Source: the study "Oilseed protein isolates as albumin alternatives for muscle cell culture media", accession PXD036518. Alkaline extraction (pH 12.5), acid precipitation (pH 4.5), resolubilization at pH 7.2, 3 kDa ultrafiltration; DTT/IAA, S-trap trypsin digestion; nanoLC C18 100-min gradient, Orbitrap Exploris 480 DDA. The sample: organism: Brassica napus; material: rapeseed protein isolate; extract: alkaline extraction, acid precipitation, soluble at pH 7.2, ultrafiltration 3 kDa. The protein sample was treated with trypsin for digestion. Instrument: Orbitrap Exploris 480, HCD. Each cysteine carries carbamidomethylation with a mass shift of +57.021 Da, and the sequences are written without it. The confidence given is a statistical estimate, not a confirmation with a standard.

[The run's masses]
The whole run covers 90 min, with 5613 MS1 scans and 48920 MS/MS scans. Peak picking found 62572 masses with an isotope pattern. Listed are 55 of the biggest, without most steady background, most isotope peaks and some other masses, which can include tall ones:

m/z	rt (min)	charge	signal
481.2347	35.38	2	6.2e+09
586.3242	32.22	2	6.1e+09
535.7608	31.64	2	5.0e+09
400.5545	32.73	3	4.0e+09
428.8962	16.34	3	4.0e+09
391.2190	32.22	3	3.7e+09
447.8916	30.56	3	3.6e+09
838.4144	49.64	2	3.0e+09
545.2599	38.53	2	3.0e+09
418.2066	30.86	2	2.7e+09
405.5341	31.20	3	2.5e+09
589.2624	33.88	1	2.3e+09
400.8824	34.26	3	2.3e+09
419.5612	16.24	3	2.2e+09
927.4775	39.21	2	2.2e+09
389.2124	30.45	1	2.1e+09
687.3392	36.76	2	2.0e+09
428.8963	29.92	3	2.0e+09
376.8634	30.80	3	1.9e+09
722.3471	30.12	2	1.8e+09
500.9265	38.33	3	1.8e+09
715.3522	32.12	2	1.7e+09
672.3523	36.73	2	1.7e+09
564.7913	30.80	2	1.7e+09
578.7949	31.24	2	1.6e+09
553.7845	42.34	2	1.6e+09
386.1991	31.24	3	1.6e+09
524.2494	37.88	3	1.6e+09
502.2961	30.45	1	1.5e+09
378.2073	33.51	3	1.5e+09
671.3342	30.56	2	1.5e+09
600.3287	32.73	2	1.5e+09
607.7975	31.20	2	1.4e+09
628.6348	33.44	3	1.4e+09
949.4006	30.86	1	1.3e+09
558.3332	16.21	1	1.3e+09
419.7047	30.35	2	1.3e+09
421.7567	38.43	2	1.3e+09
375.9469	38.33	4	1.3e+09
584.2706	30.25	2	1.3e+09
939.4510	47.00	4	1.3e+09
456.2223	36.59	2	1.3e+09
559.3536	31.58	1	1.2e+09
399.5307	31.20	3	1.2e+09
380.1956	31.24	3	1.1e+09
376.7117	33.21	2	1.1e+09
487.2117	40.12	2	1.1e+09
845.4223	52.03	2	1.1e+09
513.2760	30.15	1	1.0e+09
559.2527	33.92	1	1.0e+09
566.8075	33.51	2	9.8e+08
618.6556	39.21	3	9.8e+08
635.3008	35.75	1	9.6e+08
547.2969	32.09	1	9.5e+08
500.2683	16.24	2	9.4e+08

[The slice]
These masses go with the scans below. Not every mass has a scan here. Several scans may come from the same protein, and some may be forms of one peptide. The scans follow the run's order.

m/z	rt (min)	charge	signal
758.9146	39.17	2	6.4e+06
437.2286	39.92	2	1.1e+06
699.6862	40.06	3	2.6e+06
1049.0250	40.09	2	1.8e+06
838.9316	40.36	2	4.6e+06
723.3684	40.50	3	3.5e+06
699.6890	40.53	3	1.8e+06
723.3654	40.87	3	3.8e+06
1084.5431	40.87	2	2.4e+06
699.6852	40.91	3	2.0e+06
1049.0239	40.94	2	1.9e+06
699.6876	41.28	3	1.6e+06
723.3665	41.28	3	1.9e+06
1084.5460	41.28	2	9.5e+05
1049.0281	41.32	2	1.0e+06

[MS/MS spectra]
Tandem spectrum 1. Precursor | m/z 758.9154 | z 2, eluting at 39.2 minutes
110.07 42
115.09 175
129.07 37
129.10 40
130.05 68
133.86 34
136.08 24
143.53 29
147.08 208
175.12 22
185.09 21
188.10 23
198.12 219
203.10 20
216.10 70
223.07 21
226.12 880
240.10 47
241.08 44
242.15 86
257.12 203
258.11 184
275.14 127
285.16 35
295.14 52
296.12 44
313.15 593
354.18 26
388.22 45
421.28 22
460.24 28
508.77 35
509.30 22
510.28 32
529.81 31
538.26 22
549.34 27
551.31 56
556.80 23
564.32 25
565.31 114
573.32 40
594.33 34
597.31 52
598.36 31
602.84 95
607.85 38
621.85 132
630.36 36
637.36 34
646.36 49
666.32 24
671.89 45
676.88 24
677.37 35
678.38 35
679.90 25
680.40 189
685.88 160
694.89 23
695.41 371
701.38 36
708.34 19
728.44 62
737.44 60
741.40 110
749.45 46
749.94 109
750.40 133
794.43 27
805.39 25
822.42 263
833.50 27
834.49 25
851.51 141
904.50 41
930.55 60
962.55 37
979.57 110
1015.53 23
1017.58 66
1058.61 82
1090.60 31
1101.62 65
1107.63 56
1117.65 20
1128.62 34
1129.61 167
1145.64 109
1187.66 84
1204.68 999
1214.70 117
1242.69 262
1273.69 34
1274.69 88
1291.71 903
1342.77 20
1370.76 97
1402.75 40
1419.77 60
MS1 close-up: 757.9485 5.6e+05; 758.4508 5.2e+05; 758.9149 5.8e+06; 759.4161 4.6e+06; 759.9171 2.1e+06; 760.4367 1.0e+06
Match: PQSPQQRPPLLQQ (confidence 99%)
Annotated peaks:
1204.68	y10
1291.71	y11
226.12	b2
313.15	b3
695.41	y6
822.42	b7
1242.69	b11
198.12	a2
147.08	y1
257.12	y2-H2O
258.11	y2-NH3
1129.61	b10
685.88	b12++
851.51	y7
750.40	parent-NH3++
621.85	b11++
275.14	y2
1214.70	a11
565.31	b10++
979.57	y8
1370.76	b12
602.84	y10++
1274.69	y11-NH3
242.15	LQ internal
1187.66	y10-NH3
216.10	QS internal
130.05	y1-NH3
1101.62	a10
1419.77	y12
1107.63	y9
295.14	b3-H2O
646.36	y11++
388.22	y3
296.12	b3-NH3
1402.75	y12-NH3
129.07	y1-H2O
701.38	y12-H2O++
508.77	b9++
285.16	a3
678.38	y6-NH3
677.37	b12-NH3++
637.36	y11-H2O++
1273.69	y11-H2O
594.33	y10-NH3++
510.28	PQQR internal
1090.60	y9-NH3
598.36	y5
460.24	b8++
549.34	PPLLQ internal
794.43	a7
354.18	PQQ internal
834.49	y7-NH3
805.39	b7-NH3
676.88	b12-H2O++
666.32	b6
556.80	b10-NH3++
188.10	QS-CO internal
421.28	PPLL internal
538.26	b5
185.09	SP internal
1342.77	a12

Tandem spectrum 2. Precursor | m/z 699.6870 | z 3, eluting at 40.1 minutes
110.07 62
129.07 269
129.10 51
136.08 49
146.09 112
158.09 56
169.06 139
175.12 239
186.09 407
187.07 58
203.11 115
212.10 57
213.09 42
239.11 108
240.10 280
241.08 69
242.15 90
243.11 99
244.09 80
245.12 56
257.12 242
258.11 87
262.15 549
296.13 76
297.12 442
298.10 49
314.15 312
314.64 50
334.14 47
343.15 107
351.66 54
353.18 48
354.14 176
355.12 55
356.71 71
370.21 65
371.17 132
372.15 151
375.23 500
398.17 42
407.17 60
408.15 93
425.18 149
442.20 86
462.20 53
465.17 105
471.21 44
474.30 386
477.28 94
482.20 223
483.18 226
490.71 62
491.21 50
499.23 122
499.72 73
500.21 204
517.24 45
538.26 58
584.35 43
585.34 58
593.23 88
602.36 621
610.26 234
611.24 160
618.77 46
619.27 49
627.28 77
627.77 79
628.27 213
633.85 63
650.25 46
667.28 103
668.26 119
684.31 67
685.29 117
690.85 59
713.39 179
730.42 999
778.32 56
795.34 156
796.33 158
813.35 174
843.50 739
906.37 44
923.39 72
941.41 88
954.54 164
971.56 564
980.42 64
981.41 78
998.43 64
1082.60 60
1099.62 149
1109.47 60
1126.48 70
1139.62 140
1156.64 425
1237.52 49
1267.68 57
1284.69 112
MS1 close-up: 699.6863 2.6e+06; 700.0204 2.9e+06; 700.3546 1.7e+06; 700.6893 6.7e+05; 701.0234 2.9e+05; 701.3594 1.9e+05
Match: QQGGQ[Deamidated]QGQQGQQLQQVISR (confidence 55%) or QQ[Deamidated]GGQQGQQGQQLQQVISR (confidence 25%) or QQGGQQ[Deamidated]GQQGQQLQQVISR (confidence 5%)
Same sequence; the site is what is uncertain.
Annotated peaks under the best match:
730.42	y6
843.50	y7
602.36	y5
971.56	y8
262.15	y2
375.23	y3
297.12	b3-NH3
1156.64	y10
186.09	QG internal
474.30	y4
314.15	b3
240.10	b2-NH3
257.12	b2
175.12	y1
610.26	b6-H2O
483.18	b5-NH3
482.20	b5-H2O
628.27	b6
500.21	b5
713.39	y6-NH3
354.14	b4-NH3
813.35	b8
954.54	y8-NH3
611.24	b6-NH3
796.33	b8-NH3
795.34	b8-H2O
372.15	QGGQ[Deamidated] internal
1099.62	y9
1139.62	y10-NH3
371.17	b4
668.26	b7-NH3
685.29	b7
1284.69	y11
239.11	b2-H2O
667.28	b7-H2O
243.11	QGG internal
477.28	y8-H2O++
242.15	QL internal
941.41	b9
258.11	Q[Deamidated]Q internal
442.20	QGQQ internal
244.09	GGQ[Deamidated] internal
981.41	b10-NH3
296.13	b3-H2O
923.39	b9-H2O
356.71	y6-H2O++
1126.48	b11
370.21	QQL internal
980.42	b10-H2O
998.43	b10
633.85	y11-H2O++
1082.60	y9-NH3
1109.47	b11-NH3
585.34	y5-NH3
187.07	GQ[Deamidated] internal
1267.68	y11-NH3
158.09	y1-NH3
245.12	y2-NH3
1237.52	b12-NH3
584.35	y5-H2O

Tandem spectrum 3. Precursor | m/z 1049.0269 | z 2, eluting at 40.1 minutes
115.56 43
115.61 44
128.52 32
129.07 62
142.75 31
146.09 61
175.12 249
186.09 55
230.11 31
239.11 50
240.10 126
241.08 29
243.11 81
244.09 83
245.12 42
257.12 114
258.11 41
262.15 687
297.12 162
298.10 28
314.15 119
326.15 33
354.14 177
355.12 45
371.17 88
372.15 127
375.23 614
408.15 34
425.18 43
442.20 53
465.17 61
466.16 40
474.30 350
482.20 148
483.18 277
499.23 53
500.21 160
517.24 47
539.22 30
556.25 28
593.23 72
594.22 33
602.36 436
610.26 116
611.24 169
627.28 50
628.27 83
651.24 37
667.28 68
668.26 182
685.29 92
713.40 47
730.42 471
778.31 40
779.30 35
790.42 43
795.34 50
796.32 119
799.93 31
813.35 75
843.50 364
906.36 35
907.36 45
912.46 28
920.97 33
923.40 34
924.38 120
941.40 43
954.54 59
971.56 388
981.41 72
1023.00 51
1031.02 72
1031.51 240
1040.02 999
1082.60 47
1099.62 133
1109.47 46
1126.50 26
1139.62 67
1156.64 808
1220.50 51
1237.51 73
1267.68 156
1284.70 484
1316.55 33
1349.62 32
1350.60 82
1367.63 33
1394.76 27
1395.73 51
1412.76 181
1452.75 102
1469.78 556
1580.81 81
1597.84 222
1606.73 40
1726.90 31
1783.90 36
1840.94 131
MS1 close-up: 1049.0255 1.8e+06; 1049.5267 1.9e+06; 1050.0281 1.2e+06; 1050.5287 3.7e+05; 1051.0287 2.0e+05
Match: QQGGQ[Deamidated]QGQQGQQLQQVISR (confidence 85%)
Annotated peaks:
1040.02	parent-H2O++
1156.64	y10
262.15	y2
375.23	y3
1469.78	y13
1284.70	y11
730.42	y6
602.36	y5
971.56	y8
843.50	y7
474.30	y4
483.18	b5-NH3
175.12	y1
1597.84	y14
668.26	b7-NH3
1412.76	y12
354.14	b4-NH3
611.24	b6-NH3
297.12	b3-NH3
500.21	b5
1267.68	y11-NH3
482.20	b5-H2O
1099.62	y9
1840.94	y17
372.15	QGGQ[Deamidated] internal
240.10	b2-NH3
924.38	b9-NH3
314.15	b3
796.32	b8-NH3
610.26	b6-H2O
257.12	b2
1452.75	y13-NH3
685.29	b7
371.17	b4
628.27	b6
244.09	GGQ[Deamidated] internal
1350.60	b13-NH3
1580.81	y14-NH3
243.11	QGG internal
813.35	b8
1237.51	b12-NH3
981.41	b10-NH3
667.28	b7-H2O
1139.62	y10-NH3
954.54	y8-NH3
186.09	QG internal
442.20	QGQQ internal
1395.73	y12-NH3
795.34	b8-H2O
239.11	b2-H2O
1082.60	y9-NH3
713.40	y6-NH3
790.42	y14-H2O++
941.40	b9
245.12	y2-NH3
258.11	Q[Deamidated]Q internal
1606.73	b15-NH3
1783.90	y16
923.40	b9-H2O
920.97	y17++
1367.63	b13
1349.62	b13-H2O
230.11	Q[Deamidated]Q-CO internal
912.46	y17-NH3++
1394.76	y12-H2O
1126.50	b11

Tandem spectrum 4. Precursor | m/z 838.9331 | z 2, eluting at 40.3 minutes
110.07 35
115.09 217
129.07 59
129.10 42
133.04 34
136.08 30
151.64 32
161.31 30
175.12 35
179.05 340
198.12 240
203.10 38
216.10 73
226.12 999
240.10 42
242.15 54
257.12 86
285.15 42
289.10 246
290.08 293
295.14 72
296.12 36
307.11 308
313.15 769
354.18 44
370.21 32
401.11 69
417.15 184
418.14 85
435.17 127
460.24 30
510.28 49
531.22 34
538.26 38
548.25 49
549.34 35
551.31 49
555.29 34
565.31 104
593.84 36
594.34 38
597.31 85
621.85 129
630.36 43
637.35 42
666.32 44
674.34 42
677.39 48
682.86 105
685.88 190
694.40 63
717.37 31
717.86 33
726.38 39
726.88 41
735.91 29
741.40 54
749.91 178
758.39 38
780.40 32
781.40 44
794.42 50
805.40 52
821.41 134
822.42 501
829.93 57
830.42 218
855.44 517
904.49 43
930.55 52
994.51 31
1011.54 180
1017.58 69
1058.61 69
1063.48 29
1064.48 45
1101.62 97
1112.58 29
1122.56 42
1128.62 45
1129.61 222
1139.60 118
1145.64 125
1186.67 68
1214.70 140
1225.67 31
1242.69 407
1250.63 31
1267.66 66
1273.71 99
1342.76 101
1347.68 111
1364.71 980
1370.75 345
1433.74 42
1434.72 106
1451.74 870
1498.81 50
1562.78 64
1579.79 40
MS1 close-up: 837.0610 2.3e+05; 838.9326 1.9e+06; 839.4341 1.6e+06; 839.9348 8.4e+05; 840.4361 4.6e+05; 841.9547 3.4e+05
Compared with scan 1, this peptide measures about 160.04 Da heavier. The peaks in common include scan 1's b7, b8++, b10, b10++, b11, b11++, b12 and b12++. Shifted by that mass: that scan's y1 to 307.11 (y2 here), y2 to 435.17 (y3 here), y3 to 548.25 (y4 here), y5 to 758.39 (y6 here), y6 to 855.44 (y7 here).
Match: PQSPQQRPPLLQQC (confidence 99%)
Annotated peaks:
226.12	b2
1364.71	y11
1451.74	y12
313.15	b3
855.44	y7
822.42	b7
1242.69	b11
1370.75	b12
179.05	y1
307.11	y2
290.08	y2-NH3
289.10	y2-H2O
198.12	a2
1129.61	b10
830.42	parent-NH3++
685.88	b12++
417.15	y3-H2O
1011.54	y8
749.91	b13++
1214.70	a11
621.85	b11++
435.17	y3
1139.60	y9
1347.68	y11-NH3
1434.72	y12-NH3
682.86	y11++
565.31	b10++
1342.76	a12
1101.62	a10
257.12	QQ internal
418.14	y3-NH3
216.10	QS internal
295.14	b3-H2O
1267.66	y10
1562.78	y13-NH3
829.93	parent-H2O++
242.15	LQ internal
805.40	b7-NH3
1498.81	b13
794.42	a7
548.25	y4
510.28	PQQR internal
666.32	b6
781.40	y13-H2O++
354.18	PQQ internal
1122.56	y9-NH3
674.34	y11-NH3++
1433.74	y12-H2O
285.15	a3
726.88	y12++ M+1
1579.79	y13
726.38	y12++
538.26	b5
758.39	y6
296.12	b3-NH3
549.34	PPLLQ internal
531.22	y4-NH3
133.04	C(cam) immonium
717.86	y12-NH3++
370.21	LQQ internal
1250.63	y10-NH3
717.37	y12-H2O++
994.51	y8-NH3
1225.67	b11-NH3
460.24	b8++
1112.58	b10-NH3

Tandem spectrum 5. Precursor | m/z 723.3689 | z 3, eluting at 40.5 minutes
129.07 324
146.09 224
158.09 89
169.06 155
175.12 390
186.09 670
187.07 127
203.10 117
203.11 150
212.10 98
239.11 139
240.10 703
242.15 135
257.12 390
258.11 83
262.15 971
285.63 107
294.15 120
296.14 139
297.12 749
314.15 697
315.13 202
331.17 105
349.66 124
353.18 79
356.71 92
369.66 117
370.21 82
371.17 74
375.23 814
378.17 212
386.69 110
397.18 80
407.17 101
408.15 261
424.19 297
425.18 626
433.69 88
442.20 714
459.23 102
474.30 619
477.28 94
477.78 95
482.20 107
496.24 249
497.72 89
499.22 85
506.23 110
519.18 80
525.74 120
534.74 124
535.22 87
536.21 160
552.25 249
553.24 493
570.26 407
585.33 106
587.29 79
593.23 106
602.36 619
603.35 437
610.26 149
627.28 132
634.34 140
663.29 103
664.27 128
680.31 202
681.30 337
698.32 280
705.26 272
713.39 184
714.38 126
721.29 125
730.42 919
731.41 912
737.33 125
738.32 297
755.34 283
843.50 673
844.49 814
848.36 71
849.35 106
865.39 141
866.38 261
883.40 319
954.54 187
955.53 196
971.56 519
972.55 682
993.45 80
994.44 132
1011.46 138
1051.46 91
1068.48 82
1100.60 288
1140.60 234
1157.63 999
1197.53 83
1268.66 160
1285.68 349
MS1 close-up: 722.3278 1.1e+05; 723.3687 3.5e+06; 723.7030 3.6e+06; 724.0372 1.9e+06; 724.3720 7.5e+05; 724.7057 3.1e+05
Match: QQGQQQGQQGQ[Deamidated]QLQQVISR (confidence 40%) or QQGQQQGQQGQQLQQ[Deamidated]VISR (confidence 20%) or QQGQQQGQQGQQ[Deamidated]LQQVISR (confidence 20%) or QQGQQQGQQGQQLQ[Deamidated]QVISR (confidence 15%)
Same sequence; the site is what is uncertain.
Annotated peaks under the best match:
1157.63	y10
262.15	y2
730.42	y6
375.23	y3
297.12	b3-NH3
442.20	b4
240.10	b2-NH3
314.15	b3
843.50	y7
186.09	QG internal
425.18	b4-NH3
474.30	y4
602.36	y5
971.56	y8
553.24	b5-NH3
570.26	b5
175.12	y1
257.12	b2
1285.68	y11
681.30	b6-NH3
883.40	b8
424.19	b4-H2O
738.32	b7-NH3
1100.60	y9
755.34	b7
698.32	b6
866.38	b8-NH3
552.25	b5-H2O
1140.60	y10-NH3
680.31	b6-H2O
315.13	QGQ[Deamidated] internal
954.54	y8-NH3
713.39	y6-NH3
1268.66	y11-NH3
865.39	b8-H2O
634.34	y11-H2O++
296.14	b3-H2O
239.11	b2-H2O
1011.46	b9
242.15	QL internal
994.44	b9-NH3
187.07	GQ[Deamidated] internal
737.33	b7-H2O
585.33	y5-NH3
477.78	y8-NH3++
477.28	y8-H2O++
356.71	y6-H2O++
1051.46	b10-NH3
158.09	y1-NH3
1197.53	b11
258.11	Q[Deamidated]Q internal
1068.48	b10
370.21	QLQ internal
993.45	b9-H2O
371.17	GQQG internal

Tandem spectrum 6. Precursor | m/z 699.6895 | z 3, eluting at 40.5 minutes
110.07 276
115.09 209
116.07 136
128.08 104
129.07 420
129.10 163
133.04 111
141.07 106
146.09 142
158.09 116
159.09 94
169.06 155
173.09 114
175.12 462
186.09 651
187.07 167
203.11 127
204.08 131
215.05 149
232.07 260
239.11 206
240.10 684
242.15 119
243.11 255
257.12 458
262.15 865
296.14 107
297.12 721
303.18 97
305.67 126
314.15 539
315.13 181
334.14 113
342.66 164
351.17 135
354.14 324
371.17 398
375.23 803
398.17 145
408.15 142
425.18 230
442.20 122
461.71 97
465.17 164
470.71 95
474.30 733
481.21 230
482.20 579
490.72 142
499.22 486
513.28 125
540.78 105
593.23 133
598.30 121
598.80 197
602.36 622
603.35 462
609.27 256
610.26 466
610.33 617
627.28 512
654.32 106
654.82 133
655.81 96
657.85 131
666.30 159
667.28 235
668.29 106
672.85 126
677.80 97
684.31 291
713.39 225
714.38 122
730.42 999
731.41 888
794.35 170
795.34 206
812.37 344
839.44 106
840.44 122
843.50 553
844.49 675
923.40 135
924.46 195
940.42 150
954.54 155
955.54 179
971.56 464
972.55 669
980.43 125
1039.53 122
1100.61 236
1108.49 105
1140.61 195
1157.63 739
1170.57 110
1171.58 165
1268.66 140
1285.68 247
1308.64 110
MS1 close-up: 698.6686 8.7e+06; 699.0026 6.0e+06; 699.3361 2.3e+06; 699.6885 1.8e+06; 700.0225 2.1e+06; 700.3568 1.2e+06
Same neutral mass as scan 3, at another charge and at about the same time. A modification may sit on another residue here, which would move the fragments between the two sites. The peaks in common include that scan's y1, y2, y3, y4, y5, y6, y7 and y8.
Match: QQGGQQGQQGQ[Deamidated]QLQQVISR (confidence 50%) or QQGGQQGQQGQQ[Deamidated]LQQVISR (confidence 30%) or QQGGQQGQQGQQLQQ[Deamidated]VISR (confidence 10%) or QQGGQQGQQGQQLQ[Deamidated]QVISR (confidence 5%)
Same sequence; the site is what is uncertain.
Annotated peaks under the best match:
730.42	y6
262.15	y2
375.23	y3
1157.63	y10
474.30	y4
297.12	b3-NH3
240.10	b2-NH3
186.09	QG internal
602.36	y5
482.20	b5-NH3
843.50	y7
314.15	b3
627.28	b6
499.22	b5
610.26	b6-NH3
971.56	y8
175.12	y1
257.12	b2
371.17	b4
812.37	b8
354.14	b4-NH3
684.31	b7
609.27	b6-H2O
243.11	QGG internal
1285.68	y11
1100.61	y9
667.28	b7-NH3
481.21	b5-H2O
713.39	y6-NH3
239.11	b2-H2O
795.34	b8-NH3
1140.61	y10-NH3
315.13	QGQ[Deamidated] internal
955.54	y8-NH3 M+1
794.35	b8-H2O
187.07	GQ[Deamidated] internal
666.30	b7-H2O
954.54	y8-NH3
940.42	b9
1268.66	y11-NH3
923.40	b9-NH3
442.20	QQGQ internal
242.15	QL internal
158.09	y1-NH3
296.14	b3-H2O

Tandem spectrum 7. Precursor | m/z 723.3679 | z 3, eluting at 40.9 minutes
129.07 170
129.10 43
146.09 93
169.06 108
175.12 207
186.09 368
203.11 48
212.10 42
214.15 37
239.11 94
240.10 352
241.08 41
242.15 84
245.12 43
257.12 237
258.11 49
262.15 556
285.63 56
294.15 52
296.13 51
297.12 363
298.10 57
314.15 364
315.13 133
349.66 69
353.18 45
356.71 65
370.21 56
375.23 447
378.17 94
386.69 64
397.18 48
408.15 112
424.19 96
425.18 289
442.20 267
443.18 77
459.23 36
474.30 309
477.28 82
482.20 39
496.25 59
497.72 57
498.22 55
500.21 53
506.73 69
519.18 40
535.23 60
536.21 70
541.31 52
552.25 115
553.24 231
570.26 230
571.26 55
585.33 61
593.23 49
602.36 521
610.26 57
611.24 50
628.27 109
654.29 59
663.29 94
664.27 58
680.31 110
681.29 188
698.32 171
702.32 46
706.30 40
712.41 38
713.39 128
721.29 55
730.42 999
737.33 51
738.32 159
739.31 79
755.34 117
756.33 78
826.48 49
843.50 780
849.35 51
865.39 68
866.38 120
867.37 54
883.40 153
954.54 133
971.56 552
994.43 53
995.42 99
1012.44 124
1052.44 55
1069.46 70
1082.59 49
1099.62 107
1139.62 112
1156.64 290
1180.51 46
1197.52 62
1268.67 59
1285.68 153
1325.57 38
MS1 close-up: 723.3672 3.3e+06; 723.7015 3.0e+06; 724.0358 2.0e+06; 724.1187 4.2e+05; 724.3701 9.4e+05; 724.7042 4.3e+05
Match: QQGQQQGQQ[Deamidated]GQQLQQVISR (confidence 99%)
Annotated peaks:
730.42	y6
843.50	y7
262.15	y2
971.56	y8
602.36	y5
375.23	y3
186.09	QG internal
314.15	b3
297.12	b3-NH3
240.10	b2-NH3
474.30	y4
1156.64	y10
425.18	b4-NH3
442.20	b4
257.12	b2
553.24	b5-NH3
570.26	b5
175.12	y1
681.29	b6-NH3
698.32	b6
738.32	b7-NH3
1285.68	y11
883.40	b8
315.13	GQQ[Deamidated] internal
954.54	y8-NH3
713.39	y6-NH3
1012.44	b9
866.38	b8-NH3
755.34	b7
552.25	b5-H2O
1139.62	y10-NH3
680.31	b6-H2O
1099.62	y9
995.42	b9-NH3
424.19	b4-H2O
239.11	b2-H2O
242.15	QL internal
477.28	y8-H2O++
1069.46	b10
865.39	b8-H2O
356.71	y6-H2O++
1197.52	b11
585.33	y5-NH3
1268.67	y11-NH3
370.21	QQL internal
1052.44	b10-NH3
994.43	b9-H2O
541.31	y9-H2O++
296.13	b3-H2O
737.33	b7-H2O
1082.59	y9-NH3
258.11	QQ[Deamidated] internal
826.48	y7-NH3
1180.51	b11-NH3
245.12	y2-NH3
712.41	y6-H2O
1325.57	b12
214.15	QL-CO internal

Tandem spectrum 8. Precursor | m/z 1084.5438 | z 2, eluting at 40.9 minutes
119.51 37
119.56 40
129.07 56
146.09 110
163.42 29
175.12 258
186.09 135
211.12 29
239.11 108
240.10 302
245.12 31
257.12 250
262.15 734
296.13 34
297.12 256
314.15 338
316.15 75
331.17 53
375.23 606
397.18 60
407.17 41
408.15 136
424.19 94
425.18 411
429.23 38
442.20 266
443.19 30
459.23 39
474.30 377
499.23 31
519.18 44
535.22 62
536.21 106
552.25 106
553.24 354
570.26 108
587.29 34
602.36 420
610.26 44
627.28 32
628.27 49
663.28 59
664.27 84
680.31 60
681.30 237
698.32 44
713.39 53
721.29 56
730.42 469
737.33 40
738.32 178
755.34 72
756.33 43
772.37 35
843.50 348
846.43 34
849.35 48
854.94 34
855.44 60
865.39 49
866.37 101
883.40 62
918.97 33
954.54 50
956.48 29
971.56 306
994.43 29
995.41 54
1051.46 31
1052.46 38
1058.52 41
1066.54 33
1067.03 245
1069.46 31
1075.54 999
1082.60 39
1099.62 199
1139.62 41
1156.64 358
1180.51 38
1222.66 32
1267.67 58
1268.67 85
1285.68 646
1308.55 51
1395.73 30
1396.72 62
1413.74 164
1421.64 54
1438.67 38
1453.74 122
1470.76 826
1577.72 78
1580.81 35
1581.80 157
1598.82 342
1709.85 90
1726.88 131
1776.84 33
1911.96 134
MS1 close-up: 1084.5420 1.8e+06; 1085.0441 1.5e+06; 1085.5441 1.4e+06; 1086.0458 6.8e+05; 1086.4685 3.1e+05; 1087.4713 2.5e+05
Same neutral mass as scan 7, at another charge and at about the same time. Shared peaks include scan 7's y4, y5, y6, y7, y8, y9, y10 and y11.
Match: QQGQQQGQQ[Deamidated]GQQLQQVISR (confidence 99%)
Annotated peaks:
1075.54	parent-H2O++
1470.76	y13
262.15	y2
1285.68	y11
375.23	y3
730.42	y6
602.36	y5
425.18	b4-NH3
474.30	y4
1156.64	y10
553.24	b5-NH3
843.50	y7
1598.82	y14
314.15	b3
971.56	y8
240.10	b2-NH3
442.20	b4
175.12	y1
297.12	b3-NH3
257.12	b2
681.30	b6-NH3
1099.62	y9
738.32	b7-NH3
1413.74	y12
1581.80	y14-NH3
186.09	QG internal
1911.96	y17
1726.88	y15
1453.74	y13-NH3
570.26	b5
239.11	b2-H2O
552.25	b5-H2O
866.37	b8-NH3
424.19	b4-H2O
1709.85	y15-NH3
1268.67	y11-NH3
755.34	b7
883.40	b8
1396.72	y12-NH3
855.44	y15-H2O++ M+1
680.31	b6-H2O
1267.67	y11-H2O
1421.64	b13-NH3
995.41	b9-NH3
713.39	y6-NH3
1308.55	b12-NH3
954.54	y8-NH3
865.39	b8-H2O
698.32	b6
1139.62	y10-NH3
737.33	b7-H2O
1082.60	y9-NH3
1438.67	b13
1180.51	b11-NH3
1052.46	b10-H2O M+1
1580.81	y14-H2O
296.13	b3-H2O
854.94	y15-H2O++
918.97	y16-H2O++
1776.84	b16-NH3
1069.46	b10
245.12	y2-NH3
1051.46	b10-H2O
443.19	QGQQ[Deamidated] internal
1395.73	y12-H2O
956.48	y17++
994.43	b9-H2O

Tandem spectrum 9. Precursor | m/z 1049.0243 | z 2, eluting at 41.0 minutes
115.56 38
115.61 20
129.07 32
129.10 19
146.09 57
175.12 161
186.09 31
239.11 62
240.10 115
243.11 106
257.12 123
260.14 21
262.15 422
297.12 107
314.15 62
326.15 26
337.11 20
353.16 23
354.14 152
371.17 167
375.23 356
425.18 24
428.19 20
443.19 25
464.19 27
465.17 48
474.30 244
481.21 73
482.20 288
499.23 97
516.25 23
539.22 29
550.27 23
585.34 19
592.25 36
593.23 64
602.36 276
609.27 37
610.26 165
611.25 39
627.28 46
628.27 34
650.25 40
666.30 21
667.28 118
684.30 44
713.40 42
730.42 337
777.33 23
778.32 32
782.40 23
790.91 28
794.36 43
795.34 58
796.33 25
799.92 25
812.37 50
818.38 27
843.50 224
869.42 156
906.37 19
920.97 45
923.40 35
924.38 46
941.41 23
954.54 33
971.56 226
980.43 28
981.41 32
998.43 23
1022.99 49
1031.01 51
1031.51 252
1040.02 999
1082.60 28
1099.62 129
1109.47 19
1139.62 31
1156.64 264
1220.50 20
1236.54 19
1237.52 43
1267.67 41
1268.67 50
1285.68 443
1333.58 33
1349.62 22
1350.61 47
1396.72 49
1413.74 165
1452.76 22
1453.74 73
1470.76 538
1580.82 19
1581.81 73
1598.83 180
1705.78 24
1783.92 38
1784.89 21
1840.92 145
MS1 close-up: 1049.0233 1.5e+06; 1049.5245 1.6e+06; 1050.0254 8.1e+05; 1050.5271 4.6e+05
Same precursor as scan 3. A modification may sit on another residue here, which would move the fragments between the two sites. The peaks in common include scan 3's y6, y7, y8, y9, y10, y16, y17 and y17++.
Match: QQGGQQGQQ[Deamidated]GQQLQQVISR (confidence 99%)
Annotated peaks:
1040.02	parent-H2O++
1470.76	y13
1285.68	y11
262.15	y2
375.23	y3
730.42	y6
482.20	b5-NH3
602.36	y5
1156.64	y10
474.30	y4
971.56	y8
843.50	y7
1598.83	y14
371.17	b4
610.26	b6-NH3
1413.74	y12
175.12	y1
354.14	b4-NH3
1840.92	y17
1099.62	y9
257.12	b2
667.28	b7-NH3
240.10	b2-NH3
297.12	b3-NH3
243.11	QGG internal
499.23	b5
481.21	b5-H2O
1581.81	y14-NH3
1453.74	y13-NH3
239.11	b2-H2O
314.15	b3
795.34	b8-NH3
812.37	b8
1268.67	y11-NH3
1396.72	y12-NH3
1350.61	b13-NH3
924.38	b9-NH3
627.28	b6
920.97	y17++
684.30	b7
1237.52	b12-NH3
794.36	b8-H2O
713.40	y6-NH3
1267.67	y11-H2O
1783.92	y16
609.27	b6-H2O
923.40	b9-H2O
954.54	y8-NH3
981.41	b10-NH3
186.09	QG internal
1139.62	y10-NH3
790.91	y14-H2O++
1082.60	y9-NH3
443.19	QGQQ[Deamidated] internal
799.92	y14++
1705.78	b16-NH3
353.16	b4-H2O
998.43	b10
941.41	b9
1349.62	b13-H2O
1452.76	y13-H2O
666.30	b7-H2O
1580.82	y14-H2O
1236.54	b12-H2O
585.34	y5-NH3

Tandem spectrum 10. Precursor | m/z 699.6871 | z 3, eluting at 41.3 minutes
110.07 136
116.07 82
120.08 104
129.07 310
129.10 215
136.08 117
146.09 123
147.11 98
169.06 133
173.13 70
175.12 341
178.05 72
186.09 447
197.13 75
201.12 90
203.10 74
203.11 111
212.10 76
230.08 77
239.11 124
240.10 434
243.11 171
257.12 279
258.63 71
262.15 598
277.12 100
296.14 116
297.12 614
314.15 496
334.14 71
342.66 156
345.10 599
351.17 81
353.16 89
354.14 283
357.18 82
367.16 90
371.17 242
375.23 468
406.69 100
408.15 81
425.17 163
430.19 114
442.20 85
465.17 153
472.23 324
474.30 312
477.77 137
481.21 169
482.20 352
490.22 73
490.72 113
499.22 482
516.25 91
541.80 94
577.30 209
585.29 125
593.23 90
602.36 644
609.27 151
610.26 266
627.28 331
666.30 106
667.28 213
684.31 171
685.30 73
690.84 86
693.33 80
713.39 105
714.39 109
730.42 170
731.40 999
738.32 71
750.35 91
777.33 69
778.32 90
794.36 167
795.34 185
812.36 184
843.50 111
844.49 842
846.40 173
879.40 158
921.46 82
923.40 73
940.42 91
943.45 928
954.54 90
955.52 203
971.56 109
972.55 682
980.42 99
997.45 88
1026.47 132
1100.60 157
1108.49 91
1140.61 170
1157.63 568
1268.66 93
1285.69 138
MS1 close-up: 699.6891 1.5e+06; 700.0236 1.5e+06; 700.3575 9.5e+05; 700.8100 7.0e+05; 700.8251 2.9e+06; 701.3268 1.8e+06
Same neutral mass as scan 3, at another charge. A modification may sit on another residue here, which would move the fragments between the two sites. The peaks in common include scan 3's b2, b3, b4, y1, y2, y3, y4 and y5.
Match: QQGGQQGQQGQQLQ[Deamidated]QVISR (confidence 95%)
Annotated peaks:
731.40	y6
844.49	y7
972.55	y8
602.36	y5
297.12	b3-NH3
262.15	y2
1157.63	y10
314.15	b3
499.22	b5
375.23	y3
186.09	QG internal
240.10	b2-NH3
482.20	b5-NH3
175.12	y1
627.28	b6
474.30	y4
354.14	b4-NH3
257.12	b2
610.26	b6-NH3
371.17	b4
667.28	b7-NH3
955.52	y8-NH3
795.34	b8-NH3
812.36	b8
684.31	b7
243.11	QGG internal
1140.61	y10-NH3
481.21	b5-H2O
794.36	b8-H2O
1100.60	y9
609.27	b6-H2O
1285.69	y11
477.77	y8-H2O++
239.11	b2-H2O
296.14	b3-H2O
713.39	y6-H2O
980.42	b10-NH3
541.80	y9-H2O++
1268.66	y11-NH3
940.42	b9
201.12	IS internal
954.54	y8-H2O
353.16	b4-H2O
997.45	b10
442.20	QQGQ internal
357.18	Q[Deamidated]QV internal
923.40	b9-NH3
173.13	IS-CO internal

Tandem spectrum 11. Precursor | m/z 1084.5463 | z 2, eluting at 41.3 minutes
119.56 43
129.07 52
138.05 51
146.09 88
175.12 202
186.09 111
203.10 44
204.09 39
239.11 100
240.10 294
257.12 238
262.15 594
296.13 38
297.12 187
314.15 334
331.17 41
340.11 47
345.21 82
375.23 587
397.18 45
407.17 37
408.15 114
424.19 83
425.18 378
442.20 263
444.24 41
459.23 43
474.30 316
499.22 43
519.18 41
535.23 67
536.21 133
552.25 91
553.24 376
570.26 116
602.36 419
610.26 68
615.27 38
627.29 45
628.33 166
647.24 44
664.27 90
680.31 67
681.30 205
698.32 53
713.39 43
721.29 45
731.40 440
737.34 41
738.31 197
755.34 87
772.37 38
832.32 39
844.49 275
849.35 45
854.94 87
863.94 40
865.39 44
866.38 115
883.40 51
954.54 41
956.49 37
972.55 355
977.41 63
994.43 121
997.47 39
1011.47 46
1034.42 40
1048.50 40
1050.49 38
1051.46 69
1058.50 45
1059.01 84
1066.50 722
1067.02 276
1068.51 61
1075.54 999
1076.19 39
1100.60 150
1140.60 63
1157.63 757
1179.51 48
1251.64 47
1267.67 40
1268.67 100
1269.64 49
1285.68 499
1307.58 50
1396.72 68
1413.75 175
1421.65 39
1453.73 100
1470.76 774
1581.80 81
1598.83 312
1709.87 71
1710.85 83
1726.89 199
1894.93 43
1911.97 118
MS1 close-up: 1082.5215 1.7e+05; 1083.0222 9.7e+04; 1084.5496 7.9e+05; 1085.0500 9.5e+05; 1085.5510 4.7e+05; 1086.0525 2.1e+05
Same neutral mass as scan 7, at another charge and at about the same time. A modification may sit on another residue here, which would move the fragments between the two sites. The peaks in common include scan 7's b7, b8, y1, y2, y3, y4, y5 and y11.
Match: QQGQQQGQQGQQLQ[Deamidated]QVISR (confidence 98%)
Annotated peaks:
1075.54	parent-H2O++
1470.76	y13
1157.63	y10
262.15	y2
375.23	y3
1285.68	y11
731.40	y6
602.36	y5
425.18	b4-NH3
553.24	b5-NH3
972.55	y8
314.15	b3
474.30	y4
1598.83	y14
240.10	b2-NH3
844.49	y7
442.20	b4
257.12	b2
681.30	b6-NH3
175.12	y1
1726.89	y15
738.31	b7-NH3
297.12	b3-NH3
1413.75	y12
1100.60	y9
994.43	b9-NH3
1911.97	y17
570.26	b5
866.38	b8-NH3
186.09	QG internal
1268.67	y11-NH3
1453.73	y13-NH3
239.11	b2-H2O
552.25	b5-H2O
854.94	y15-H2O++
755.34	b7
424.19	b4-H2O
1581.80	y14-NH3
1709.87	y15-NH3
1051.46	b10-NH3
1396.72	y12-NH3
680.31	b6-H2O
1140.60	y10-NH3
698.32	b6
883.40	b8
1307.58	b12-NH3
1179.51	b11-NH3
1011.47	b9
865.39	b8-H2O
1894.93	y17-NH3
713.39	y6-H2O
954.54	y8-H2O
737.34	b7-H2O
1267.67	y11-H2O
863.94	y15++
296.13	b3-H2O
956.49	y17++

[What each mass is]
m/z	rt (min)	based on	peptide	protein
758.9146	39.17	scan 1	PQSPQQRPPLLQQ	a variant or close relative of NAP1
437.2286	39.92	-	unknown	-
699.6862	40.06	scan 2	QQGGQ[Deamidated]QGQQGQQLQQVISR (site uncertain)	a variant or close relative of NAP1
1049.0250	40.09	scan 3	QQGGQ[Deamidated]QGQQGQQLQQVISR	a variant or close relative of NAP1
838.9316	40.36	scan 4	PQSPQQRPPLLQQC	a variant or close relative of NAP1
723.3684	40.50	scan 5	QQGQQQGQQGQ[Deamidated]QLQQVISR (site uncertain)	a variant or close relative of NAP1
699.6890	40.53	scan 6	QQGGQQGQQGQ[Deamidated]QLQQVISR (site uncertain)	a variant or close relative of NAP1
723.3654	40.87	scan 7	QQGQQQGQQ[Deamidated]GQQLQQVISR	a variant or close relative of NAP1
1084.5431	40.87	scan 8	QQGQQQGQQ[Deamidated]GQQLQQVISR	a variant or close relative of NAP1
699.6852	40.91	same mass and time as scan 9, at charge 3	QQGGQQGQQ[Deamidated]GQQLQQVISR	a variant or close relative of NAP1
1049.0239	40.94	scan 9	QQGGQQGQQ[Deamidated]GQQLQQVISR	a variant or close relative of NAP1
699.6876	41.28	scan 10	QQGGQQGQQGQQLQ[Deamidated]QVISR	a variant or close relative of NAP1
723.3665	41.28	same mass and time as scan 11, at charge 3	QQGQQQGQQGQQLQ[Deamidated]QVISR	a variant or close relative of NAP1
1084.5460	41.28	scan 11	QQGQQQGQQGQQLQ[Deamidated]QVISR	a variant or close relative of NAP1
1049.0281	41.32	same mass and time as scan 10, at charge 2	QQGGQQGQQGQQLQ[Deamidated]QVISR	a variant or close relative of NAP1

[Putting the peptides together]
- Scans 1, 2, 3, 4, 5, 6, 7, 8, 9, 10 and 11: 4 peptides of Napin (NAP1, P17333) or of its close relatives.